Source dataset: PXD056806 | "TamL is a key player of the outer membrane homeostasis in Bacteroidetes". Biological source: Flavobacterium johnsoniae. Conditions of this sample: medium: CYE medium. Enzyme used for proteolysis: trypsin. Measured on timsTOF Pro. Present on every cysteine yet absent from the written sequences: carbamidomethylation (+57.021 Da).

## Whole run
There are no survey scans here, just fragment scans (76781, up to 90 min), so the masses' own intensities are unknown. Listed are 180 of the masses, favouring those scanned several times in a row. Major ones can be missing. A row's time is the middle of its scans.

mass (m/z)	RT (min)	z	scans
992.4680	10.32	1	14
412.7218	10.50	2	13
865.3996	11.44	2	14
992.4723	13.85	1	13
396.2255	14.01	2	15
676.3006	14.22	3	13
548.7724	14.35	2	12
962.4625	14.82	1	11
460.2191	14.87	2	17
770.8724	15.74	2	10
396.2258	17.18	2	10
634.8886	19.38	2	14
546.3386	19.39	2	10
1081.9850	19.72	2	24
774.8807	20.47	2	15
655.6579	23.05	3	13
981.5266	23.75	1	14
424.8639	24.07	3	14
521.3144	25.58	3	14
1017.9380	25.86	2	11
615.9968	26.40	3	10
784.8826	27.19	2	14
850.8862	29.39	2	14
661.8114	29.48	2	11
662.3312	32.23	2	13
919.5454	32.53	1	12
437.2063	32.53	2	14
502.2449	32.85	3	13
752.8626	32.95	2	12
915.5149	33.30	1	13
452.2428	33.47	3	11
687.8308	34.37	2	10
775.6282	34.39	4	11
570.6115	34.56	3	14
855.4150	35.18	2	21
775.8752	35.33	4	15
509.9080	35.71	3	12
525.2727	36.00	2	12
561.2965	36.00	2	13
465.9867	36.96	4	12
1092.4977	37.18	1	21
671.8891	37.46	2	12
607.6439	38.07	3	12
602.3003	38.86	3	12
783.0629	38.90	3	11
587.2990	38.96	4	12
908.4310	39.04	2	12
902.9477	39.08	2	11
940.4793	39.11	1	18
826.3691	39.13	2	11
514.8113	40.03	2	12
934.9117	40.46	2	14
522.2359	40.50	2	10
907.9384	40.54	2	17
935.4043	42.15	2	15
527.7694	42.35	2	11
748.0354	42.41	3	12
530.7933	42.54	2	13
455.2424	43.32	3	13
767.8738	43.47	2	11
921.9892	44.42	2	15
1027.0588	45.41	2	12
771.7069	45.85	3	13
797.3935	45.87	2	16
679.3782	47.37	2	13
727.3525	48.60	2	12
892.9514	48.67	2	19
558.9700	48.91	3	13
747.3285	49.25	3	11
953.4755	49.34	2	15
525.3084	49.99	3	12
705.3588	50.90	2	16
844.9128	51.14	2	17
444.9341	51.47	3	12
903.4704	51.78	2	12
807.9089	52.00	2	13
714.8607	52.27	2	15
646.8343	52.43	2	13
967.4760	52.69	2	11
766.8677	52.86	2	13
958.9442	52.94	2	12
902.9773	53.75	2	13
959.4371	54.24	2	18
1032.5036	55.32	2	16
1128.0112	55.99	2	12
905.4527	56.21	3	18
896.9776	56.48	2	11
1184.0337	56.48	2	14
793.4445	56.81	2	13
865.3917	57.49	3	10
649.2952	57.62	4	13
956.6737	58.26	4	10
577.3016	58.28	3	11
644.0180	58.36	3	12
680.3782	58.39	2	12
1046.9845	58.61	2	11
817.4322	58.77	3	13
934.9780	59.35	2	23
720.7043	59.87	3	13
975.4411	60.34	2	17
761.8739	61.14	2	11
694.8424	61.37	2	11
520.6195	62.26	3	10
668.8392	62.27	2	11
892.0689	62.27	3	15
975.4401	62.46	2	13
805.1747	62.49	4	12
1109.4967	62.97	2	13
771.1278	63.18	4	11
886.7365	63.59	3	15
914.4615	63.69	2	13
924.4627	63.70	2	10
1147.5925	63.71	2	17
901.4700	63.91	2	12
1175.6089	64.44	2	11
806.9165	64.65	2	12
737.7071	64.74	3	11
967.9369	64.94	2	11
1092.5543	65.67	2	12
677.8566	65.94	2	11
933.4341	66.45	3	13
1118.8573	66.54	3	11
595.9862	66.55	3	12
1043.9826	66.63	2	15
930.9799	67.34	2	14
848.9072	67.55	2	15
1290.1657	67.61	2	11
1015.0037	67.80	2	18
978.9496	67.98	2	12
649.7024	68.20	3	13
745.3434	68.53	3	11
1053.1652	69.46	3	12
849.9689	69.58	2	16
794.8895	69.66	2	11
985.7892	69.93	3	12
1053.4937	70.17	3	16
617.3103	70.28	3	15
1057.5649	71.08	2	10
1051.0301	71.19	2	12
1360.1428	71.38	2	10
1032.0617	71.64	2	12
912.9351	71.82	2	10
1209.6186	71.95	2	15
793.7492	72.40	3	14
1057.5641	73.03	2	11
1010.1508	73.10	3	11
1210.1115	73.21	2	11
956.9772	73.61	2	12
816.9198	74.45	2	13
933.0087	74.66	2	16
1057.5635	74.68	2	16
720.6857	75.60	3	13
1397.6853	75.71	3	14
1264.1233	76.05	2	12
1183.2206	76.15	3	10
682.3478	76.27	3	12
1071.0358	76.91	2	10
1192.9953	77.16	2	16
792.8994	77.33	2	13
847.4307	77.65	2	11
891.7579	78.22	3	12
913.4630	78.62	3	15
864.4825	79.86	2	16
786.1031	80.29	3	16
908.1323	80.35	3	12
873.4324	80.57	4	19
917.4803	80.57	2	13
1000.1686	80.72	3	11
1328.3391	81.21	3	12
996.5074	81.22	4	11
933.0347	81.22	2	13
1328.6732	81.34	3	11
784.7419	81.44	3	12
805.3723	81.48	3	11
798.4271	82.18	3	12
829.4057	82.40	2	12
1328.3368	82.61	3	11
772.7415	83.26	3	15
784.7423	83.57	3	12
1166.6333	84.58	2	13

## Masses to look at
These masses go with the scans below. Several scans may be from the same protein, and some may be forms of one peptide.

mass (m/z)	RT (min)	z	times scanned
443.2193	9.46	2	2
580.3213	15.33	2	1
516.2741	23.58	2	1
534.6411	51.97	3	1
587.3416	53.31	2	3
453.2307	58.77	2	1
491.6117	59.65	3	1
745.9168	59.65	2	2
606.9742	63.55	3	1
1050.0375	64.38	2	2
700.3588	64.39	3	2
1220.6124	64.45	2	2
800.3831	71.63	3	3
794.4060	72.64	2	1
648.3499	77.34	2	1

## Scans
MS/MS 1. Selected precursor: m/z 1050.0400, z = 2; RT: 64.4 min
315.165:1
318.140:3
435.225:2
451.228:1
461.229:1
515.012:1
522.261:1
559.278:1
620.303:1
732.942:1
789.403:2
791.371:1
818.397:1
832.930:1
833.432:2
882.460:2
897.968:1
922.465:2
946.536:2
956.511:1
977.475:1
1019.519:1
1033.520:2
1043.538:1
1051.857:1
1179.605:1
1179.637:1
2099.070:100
Peak labels:
precursor: 2099.070
b3-H2O: 318.140
y16^2: 882.460
y7: 833.432
b4: 435.225
y14^2: 789.403
y8: 946.536
y15^2: 832.930
b5: 522.261
b8-NH3: 791.371
Candidate sequences:
#1 STFVSATNITMLNDSEKIK - 90%
Protein: T9SS C-terminal target domain-containing protein (Fjoh_3194, A5FF07)

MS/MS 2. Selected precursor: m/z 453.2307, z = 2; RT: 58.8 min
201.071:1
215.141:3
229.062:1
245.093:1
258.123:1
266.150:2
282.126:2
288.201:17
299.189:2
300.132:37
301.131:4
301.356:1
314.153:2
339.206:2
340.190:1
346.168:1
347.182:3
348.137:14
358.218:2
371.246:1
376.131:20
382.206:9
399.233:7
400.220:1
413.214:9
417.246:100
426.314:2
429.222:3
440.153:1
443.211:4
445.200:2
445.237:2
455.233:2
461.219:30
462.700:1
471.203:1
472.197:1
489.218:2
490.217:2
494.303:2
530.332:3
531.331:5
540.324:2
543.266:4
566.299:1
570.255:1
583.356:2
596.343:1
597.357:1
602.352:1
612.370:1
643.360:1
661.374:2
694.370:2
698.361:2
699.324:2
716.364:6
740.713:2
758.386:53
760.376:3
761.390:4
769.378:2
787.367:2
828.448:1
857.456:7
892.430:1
Peak labels:
y3: 417.246
y6: 758.386
a4: 461.219
b3: 376.131
y2: 288.201
a3: 348.137
y3-H2O: 399.233
y4: 530.332
y5: 661.374
b4: 489.218
b4-NH3: 472.197
b4-H2O: 471.203
b2: 245.093
y5-H2O: 643.360
y3-NH3: 400.220
Candidate sequences:
#1 FN(-nh3)MIEIR - 70%
Protein: DUF3570 domain-containing protein (SAMN05444388_12510, A0A1M5W928), if the peptide is right

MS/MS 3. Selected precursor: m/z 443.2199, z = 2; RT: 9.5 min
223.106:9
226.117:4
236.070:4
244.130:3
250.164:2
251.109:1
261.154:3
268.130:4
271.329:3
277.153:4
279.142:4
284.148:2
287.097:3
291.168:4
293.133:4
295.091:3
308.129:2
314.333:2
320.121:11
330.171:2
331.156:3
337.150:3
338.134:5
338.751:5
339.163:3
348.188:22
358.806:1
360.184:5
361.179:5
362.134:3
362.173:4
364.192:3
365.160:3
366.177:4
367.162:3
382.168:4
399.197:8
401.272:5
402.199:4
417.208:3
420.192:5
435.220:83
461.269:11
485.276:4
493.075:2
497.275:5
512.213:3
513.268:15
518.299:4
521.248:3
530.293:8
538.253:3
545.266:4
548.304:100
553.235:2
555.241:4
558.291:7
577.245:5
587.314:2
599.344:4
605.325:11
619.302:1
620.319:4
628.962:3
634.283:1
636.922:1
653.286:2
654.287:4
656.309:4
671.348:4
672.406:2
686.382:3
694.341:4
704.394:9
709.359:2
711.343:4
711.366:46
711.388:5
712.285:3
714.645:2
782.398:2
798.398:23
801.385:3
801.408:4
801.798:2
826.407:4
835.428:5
Peak labels:
y5: 548.304
y4: 435.220
y6: 711.366
y7: 798.398
y3: 348.188
b3-H2O: 320.121
y5-H2O: 530.293
b3: 338.134
internal LSSN: 402.199
y6-NH3: 694.341
internal YL: 277.153
b5: 538.253
y2-NH3: 244.130
y4-H2O: 417.208
y2: 261.154
Candidate sequences:
#1 SSYLSSNK - 99%
Protein: T9SS C-terminal target domain-containing protein (Fjoh_3194, A5FF07)

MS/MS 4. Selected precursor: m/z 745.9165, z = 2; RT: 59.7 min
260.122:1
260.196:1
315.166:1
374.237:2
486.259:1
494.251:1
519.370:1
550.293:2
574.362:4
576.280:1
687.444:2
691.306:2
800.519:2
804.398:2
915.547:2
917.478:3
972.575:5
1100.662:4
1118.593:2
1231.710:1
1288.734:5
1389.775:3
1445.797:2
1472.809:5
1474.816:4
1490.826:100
Peak labels:
precursor: 1490.826
y9: 972.575
y12: 1288.734
y10: 1100.662
y5: 574.362
y13: 1389.775
b9: 917.478
y7: 800.519
b11-H2O^2: 550.293
b7: 691.306
b8: 804.398
y6: 687.444
y8: 915.547
y3: 374.237
y11: 1231.710
y2: 260.196
b6: 576.280
b10-NH3^2: 494.251
internal SLN: 315.166
b3: 260.122
Candidate sequences:
#1 TTGMKGDIISLNLK - 99%
Protein: DUF3570 domain-containing protein (SAMN05444388_12510, A0A1M5W928)

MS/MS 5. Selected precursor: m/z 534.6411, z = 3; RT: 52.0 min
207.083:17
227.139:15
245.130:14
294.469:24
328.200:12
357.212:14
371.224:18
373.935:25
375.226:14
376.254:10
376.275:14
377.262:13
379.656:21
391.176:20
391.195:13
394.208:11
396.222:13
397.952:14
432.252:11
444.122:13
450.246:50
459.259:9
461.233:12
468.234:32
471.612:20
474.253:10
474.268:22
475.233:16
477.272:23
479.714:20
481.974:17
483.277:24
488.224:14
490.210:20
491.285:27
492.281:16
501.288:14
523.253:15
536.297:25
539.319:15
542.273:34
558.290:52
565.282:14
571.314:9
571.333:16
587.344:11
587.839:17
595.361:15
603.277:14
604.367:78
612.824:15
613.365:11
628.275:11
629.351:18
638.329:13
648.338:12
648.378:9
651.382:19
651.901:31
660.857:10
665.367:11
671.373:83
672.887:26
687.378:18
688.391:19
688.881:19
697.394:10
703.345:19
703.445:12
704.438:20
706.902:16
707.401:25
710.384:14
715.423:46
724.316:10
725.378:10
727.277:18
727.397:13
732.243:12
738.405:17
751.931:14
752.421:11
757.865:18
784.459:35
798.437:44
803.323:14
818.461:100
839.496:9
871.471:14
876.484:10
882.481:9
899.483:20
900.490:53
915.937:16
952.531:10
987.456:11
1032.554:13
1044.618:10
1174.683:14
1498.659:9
Peak labels:
y7: 818.461
b6: 671.373
y5: 604.367
b5: 558.290
b8^2: 450.246
y12^2: 715.423
b7: 784.459
y4: 491.285
y12-NH3^2 iso1: 707.401
b8: 899.483
y11^2: 651.382
y12-NH3^2: 706.902
internal IDK: 357.212
y6: 703.445
internal AQK: 328.200
y10^2: 587.344
y3: 376.254
y9: 1044.618
y4-NH3: 474.253
Candidate sequences:
#1 TAQKELLDVIDKTK - 99%
Protein: Isoprenyl transferase (Fjoh_1691, A5FJ91)

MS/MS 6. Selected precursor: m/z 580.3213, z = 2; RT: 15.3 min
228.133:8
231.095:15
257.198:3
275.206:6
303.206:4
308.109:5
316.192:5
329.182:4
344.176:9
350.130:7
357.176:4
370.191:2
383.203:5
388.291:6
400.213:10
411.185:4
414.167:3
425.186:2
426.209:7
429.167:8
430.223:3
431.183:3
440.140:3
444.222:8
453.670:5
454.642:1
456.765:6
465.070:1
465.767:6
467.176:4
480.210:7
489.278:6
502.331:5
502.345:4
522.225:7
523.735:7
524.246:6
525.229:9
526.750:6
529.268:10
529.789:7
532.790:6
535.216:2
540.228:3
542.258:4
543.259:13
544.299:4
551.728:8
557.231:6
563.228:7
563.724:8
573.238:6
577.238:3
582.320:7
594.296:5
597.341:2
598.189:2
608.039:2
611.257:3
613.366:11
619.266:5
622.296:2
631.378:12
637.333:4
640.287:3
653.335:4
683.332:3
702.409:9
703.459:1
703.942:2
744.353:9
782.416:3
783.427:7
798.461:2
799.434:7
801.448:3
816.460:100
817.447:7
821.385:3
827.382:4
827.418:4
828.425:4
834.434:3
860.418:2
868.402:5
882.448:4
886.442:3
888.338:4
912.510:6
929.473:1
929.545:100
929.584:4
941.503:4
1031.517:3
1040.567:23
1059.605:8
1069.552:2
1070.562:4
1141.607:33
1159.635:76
Peak labels:
y8: 929.545
y7: 816.460
y9-H2O: 1040.567
b2: 231.095
y5: 631.378
y5-H2O: 613.366
b5: 529.268
y7-NH3^2: 400.213
b3: 344.176
y6: 702.409
internal IN: 228.133
y9^2: 529.789
y7-NH3: 799.434
y2: 275.206
y3: 388.291
y8-NH3^2: 456.765
y8-NH3: 912.510
y4: 502.331
y5^2: 316.192
b8-NH3: 868.402
internal EIN: 357.176
b6-H2O: 640.287
y2-H2O: 257.198
y7-H2O: 798.461
Candidate sequences:
#1 TEINAENLKK - 99%
Protein: T9SS C-terminal target domain-containing protein (Fjoh_3194, A5FF07)

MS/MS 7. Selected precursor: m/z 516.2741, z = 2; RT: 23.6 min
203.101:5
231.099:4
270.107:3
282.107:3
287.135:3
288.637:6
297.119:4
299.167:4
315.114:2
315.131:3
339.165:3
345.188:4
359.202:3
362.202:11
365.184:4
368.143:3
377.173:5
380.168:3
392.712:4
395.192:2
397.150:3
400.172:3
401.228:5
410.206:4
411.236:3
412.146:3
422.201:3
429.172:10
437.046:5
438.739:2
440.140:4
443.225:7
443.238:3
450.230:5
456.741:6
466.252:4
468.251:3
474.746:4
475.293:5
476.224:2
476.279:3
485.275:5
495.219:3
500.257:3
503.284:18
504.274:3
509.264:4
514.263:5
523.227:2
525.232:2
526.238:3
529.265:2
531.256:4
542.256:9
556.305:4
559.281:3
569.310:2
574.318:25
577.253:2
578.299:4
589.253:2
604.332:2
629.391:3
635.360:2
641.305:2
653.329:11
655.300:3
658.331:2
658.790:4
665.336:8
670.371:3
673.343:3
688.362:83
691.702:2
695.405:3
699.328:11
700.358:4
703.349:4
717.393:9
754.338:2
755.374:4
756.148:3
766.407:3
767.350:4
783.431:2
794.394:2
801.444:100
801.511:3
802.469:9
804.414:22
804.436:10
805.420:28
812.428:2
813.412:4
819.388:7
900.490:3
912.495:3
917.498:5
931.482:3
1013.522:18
Compared with scan 6, the neutral mass is about 128.09 Da lighter. Recurring here: scan 6's b2 and b5. Shifted by that mass: scan 6's y5 to 503.284 (y4 here), y6 to 574.318 (y5 here), y7 to 688.362 (y6 here), y8 to 801.444 (y7 here).
Peak labels:
y7: 801.444
y6: 688.362
y5: 574.318
y4: 503.284
internal NAEN: 429.172
y8-H2O^2: 456.741
y4-H2O: 485.275
y7^2: 401.228
a2: 203.101
y7-NH3^2: 392.712
y5-H2O: 556.305
internal NAE-H2O: 297.119
b2: 231.099
internal NAE: 315.131
y8-H2O: 912.495
b5: 529.265
b7-H2O: 754.338
y7-H2O: 783.431
Candidate sequences:
#1 TEINAENLK - 98%
Protein: T9SS C-terminal target domain-containing protein (Fjoh_3194, A5FF07)

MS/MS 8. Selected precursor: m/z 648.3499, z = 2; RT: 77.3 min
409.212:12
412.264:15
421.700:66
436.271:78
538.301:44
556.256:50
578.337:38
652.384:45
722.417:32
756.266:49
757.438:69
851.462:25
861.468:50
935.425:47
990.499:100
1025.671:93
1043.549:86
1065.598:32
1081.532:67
Peak labels:
b5-H2O: 556.256
y4: 538.301
y6: 722.417
y9: 1065.598
y7: 851.462
Candidate sequences:
#1 ETLTEALPFFK - 90%
Protein: histidine kinase (Fjoh_4845, A5FAC3)

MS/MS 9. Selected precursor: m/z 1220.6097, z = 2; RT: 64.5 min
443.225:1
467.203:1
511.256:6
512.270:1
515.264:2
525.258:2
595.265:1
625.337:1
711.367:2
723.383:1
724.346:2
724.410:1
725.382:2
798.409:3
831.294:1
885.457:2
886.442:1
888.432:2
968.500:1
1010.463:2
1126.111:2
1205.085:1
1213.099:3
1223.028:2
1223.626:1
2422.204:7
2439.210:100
Peak labels: none made
Candidate sequences: unidentified

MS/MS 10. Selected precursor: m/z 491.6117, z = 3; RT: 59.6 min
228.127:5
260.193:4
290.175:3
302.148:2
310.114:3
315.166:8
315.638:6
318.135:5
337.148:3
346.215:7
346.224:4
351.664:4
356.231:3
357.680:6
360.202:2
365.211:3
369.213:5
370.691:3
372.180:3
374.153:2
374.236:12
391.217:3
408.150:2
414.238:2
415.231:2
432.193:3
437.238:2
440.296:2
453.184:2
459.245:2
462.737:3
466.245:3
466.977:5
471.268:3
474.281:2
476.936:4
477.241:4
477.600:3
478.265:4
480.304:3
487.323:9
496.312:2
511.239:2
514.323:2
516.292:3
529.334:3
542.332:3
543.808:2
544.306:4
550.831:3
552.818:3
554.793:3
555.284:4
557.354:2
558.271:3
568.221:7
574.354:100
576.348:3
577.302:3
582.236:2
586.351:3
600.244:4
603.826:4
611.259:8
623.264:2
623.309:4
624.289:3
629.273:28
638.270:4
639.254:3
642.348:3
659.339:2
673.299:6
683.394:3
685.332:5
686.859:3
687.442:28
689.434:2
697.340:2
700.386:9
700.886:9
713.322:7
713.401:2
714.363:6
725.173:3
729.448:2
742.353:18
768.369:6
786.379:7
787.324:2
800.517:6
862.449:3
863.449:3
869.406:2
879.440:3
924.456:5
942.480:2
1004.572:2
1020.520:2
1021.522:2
Peak labels:
y5: 574.354
y6: 687.442
y3: 374.236
y4: 487.323
internal SLN: 315.166
b8: 786.379
y7: 800.517
b8-H2O: 768.369
b7: 673.299
y2: 260.193
b7^2: 337.148
y10-NH3^2: 542.332
b6: 558.271
y10^2: 550.831
internal MKGD: 432.193
y3-H2O: 356.231
Candidate sequences:
#1 T(-h2o)TGMKGDIISLNLK - 40%
#2 TT(-h2o)GMKGDIISLNLK - 40%
Protein: DUF3570 domain-containing protein (SAMN05444388_12510, A0A1M5W928)

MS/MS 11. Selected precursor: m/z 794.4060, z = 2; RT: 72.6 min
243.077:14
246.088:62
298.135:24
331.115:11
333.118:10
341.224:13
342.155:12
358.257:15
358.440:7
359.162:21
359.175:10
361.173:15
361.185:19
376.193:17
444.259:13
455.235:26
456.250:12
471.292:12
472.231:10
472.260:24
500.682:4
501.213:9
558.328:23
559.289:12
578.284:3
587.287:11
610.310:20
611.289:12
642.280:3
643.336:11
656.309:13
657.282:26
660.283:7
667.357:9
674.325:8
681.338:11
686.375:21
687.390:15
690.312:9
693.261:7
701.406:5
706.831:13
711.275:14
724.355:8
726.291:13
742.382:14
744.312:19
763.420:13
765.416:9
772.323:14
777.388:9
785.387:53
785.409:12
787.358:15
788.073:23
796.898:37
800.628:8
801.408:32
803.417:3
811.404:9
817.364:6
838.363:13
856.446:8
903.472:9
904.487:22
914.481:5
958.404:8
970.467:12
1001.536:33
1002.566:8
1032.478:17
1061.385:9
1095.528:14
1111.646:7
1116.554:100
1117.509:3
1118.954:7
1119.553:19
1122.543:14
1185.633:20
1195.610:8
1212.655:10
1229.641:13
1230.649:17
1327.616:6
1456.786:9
Peak labels:
y10: 1116.554
b2: 246.088
y9: 1001.536
y7: 801.408
b4-NH3: 455.235
b6-NH3: 657.282
b4: 472.260
y5: 558.328
y6: 686.375
y11 iso1: 1230.649
b6-H2O: 656.309
y11: 1229.641
precursor-H2O^2: 785.409
y4: 471.292
a5: 559.289
b5: 587.287
b3: 359.175
y13: 1456.786
b6: 674.325
b12-NH3: 1327.616
y8: 914.481
b10: 1117.509
Candidate sequences:
#1 MNLLDSIDQSNLPK - 99%
Protein: Isoprenyl transferase (Fjoh_1691, A5FJ91)

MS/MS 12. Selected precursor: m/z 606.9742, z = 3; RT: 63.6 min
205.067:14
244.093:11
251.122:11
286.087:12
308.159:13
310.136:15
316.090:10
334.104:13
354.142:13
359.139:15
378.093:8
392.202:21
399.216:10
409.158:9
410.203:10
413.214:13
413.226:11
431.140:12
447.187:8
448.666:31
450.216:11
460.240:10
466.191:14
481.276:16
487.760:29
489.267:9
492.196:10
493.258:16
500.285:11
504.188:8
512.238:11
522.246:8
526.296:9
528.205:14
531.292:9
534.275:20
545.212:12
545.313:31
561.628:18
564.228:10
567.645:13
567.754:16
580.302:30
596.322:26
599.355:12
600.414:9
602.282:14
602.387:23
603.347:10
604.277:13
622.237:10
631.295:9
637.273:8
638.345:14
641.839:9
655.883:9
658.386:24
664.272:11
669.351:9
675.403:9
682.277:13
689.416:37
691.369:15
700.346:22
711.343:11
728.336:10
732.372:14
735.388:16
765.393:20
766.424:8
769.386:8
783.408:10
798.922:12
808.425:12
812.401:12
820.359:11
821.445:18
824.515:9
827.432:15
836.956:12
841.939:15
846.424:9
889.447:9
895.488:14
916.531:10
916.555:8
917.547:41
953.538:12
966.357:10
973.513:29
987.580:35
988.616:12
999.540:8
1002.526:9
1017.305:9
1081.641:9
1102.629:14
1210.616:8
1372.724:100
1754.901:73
Peak labels:
y12: 1372.724
y8: 973.513
y15-H2O^2: 827.432
b2: 205.067
b3: 334.104
y14-H2O^2: 798.922
b3-H2O: 316.090
y4: 489.267
b4: 447.187
Candidate sequences:
#1 M(ox)GELTANLHAYIDQVK - 90%
Protein: DUF3570 domain-containing protein (SAMN05444388_12510, A0A1M5W928)
Further peaks fit a co-eluting peptide: INANLSSVIGVK (2+, m/z 607.86): b4 413.214, b5 526.296, y6 602.387, y7 689.416, y10 987.580

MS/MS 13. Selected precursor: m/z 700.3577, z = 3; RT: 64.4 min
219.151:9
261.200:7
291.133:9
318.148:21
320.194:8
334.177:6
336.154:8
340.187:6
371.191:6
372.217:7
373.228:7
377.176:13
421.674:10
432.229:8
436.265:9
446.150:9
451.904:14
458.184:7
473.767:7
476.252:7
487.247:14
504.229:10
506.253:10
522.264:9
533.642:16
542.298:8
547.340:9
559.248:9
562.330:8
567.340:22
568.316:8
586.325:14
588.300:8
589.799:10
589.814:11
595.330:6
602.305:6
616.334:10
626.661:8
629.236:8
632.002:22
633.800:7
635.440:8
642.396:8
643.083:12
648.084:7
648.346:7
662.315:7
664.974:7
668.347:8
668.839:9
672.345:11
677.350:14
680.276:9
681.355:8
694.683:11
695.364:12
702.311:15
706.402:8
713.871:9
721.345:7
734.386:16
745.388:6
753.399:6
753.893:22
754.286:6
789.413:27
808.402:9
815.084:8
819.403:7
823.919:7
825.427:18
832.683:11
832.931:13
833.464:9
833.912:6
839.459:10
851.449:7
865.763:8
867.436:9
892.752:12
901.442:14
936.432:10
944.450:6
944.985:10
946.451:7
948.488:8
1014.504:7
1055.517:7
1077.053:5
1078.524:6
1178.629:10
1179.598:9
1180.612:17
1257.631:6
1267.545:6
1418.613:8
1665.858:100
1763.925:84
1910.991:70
Same neutral mass as scan 1, in a different charge state and at about the same time. Shared peaks include that scan's b5, y14^2 and y15^2.
Peak labels:
y16: 1763.925
y17: 1910.991
y14^2: 789.413
y13^2: 753.893
b3-H2O: 318.148
y15^2: 832.931
precursor-NH3^3: 694.683
y10^2: 589.814
y10: 1178.629
b5: 522.264
internal NDSE: 446.150
b3: 336.154
y8^2: 473.767
y15-H2O^2: 823.919
y13-NH3^2: 745.388
internal FVS: 334.177
Candidate sequences:
#1 STFVSATNITMLNDSEKIK - 90%
Protein: T9SS C-terminal target domain-containing protein (Fjoh_3194, A5FF07)

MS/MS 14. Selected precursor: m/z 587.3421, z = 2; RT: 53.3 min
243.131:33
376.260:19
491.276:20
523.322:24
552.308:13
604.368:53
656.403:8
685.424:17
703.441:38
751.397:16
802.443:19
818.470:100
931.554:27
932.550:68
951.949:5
Compared with scan 5, this peptide measures about 428.23 Da lighter. The peaks in common include scan 5's y3, y4, y5, y6 and y7.
Peak labels:
y7: 818.470
y5: 604.368
y6: 703.441
b2: 243.131
y8: 931.554
y4: 491.276
y3: 376.260
y6-H2O: 685.424
b5-H2O: 552.308
Candidate sequences:
#1 ELLDVIDKTK - 99%
Protein: Isoprenyl transferase (Fjoh_1691, A5FJ91)

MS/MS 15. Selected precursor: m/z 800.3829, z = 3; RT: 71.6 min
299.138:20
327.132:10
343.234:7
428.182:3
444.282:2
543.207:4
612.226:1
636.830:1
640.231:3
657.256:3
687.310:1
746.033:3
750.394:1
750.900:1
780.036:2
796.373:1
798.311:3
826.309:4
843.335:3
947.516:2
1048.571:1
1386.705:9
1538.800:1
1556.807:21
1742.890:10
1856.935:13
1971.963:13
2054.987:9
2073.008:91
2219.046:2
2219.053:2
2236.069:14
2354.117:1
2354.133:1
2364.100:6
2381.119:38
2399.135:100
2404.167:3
Peak labels:
precursor: 2399.135
y18: 2073.008
y14: 1556.807
a2: 299.138
y19: 2236.069
y17: 1971.963
y16: 1856.935
y15: 1742.890
b2: 327.132
y12: 1386.705
y18-H2O: 2054.987
y3: 343.234
b4: 543.207
b6-NH3: 826.309
b6: 843.335
b5-NH3: 640.231
y19^3: 746.033
b5: 657.256
b3: 428.182
y4: 444.282
y19-NH3: 2219.046
y8: 947.516
y13^2 iso1: 750.900
y14-H2O: 1538.800
y11^2: 636.830
y13^2: 750.394
y9: 1048.571
Candidate sequences:
#1 YYTDNWGINSHTFNIETPVK - 99%
Protein: DUF3570 domain-containing protein (SAMN05444388_12510, A0A1M5W928)

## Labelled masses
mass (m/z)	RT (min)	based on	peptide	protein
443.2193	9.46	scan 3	SSYLSSNK	T9SS C-terminal target domain-containing protein (A5FF07)
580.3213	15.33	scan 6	TEINAENLKK	T9SS C-terminal target domain-containing protein (A5FF07)
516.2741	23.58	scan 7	TEINAENLK	T9SS C-terminal target domain-containing protein (A5FF07)
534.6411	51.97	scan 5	TAQKELLDVIDKTK	Isoprenyl transferase (A5FJ91)
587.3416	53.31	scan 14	ELLDVIDKTK	Isoprenyl transferase (A5FJ91)
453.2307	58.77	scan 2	FN(-nh3)MIEIR (uncertain)	DUF3570 domain-containing protein (A0A1M5W928), if the peptide is right
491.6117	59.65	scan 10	T(-h2o)TGMKGDIISLNLK (site uncertain)	DUF3570 domain-containing protein (A0A1M5W928)
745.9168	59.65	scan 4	TTGMKGDIISLNLK	DUF3570 domain-containing protein (A0A1M5W928)
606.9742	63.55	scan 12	M(ox)GELTANLHAYIDQVK	DUF3570 domain-containing protein (A0A1M5W928)
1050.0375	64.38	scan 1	STFVSATNITMLNDSEKIK	T9SS C-terminal target domain-containing protein (A5FF07)
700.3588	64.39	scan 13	STFVSATNITMLNDSEKIK	T9SS C-terminal target domain-containing protein (A5FF07)
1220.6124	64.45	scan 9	unknown	-
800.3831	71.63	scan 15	YYTDNWGINSHTFNIETPVK	DUF3570 domain-containing protein (A0A1M5W928)
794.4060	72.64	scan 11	MNLLDSIDQSNLPK	Isoprenyl transferase (A5FJ91)
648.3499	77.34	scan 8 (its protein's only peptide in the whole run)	ETLTEALPFFK	histidine kinase (A5FAC3) (rests on one peptide)

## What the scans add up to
- Scans 1, 3, 6, 7 and 13: 4 peptides of T9SS C-terminal target domain-containing protein (Fjoh_3194, A5FF07). These scans cover residues 260-267, 290-308 and 348-357 of its 429 residues.
- Scans 4, 10, 12 and 15: 3 peptides of DUF3570 domain-containing protein (SAMN05444388_12510, A0A1M5W928). These scans cover residues 163-178, 278-297 and 377-390 of its 392 residues. Scan 2 may belong here too.
- Scans 5, 11 and 14: 3 peptides of Isoprenyl transferase (Fjoh_1691, A5FJ91). These scans cover residues 1-14 and 114-127 of its 246 residues.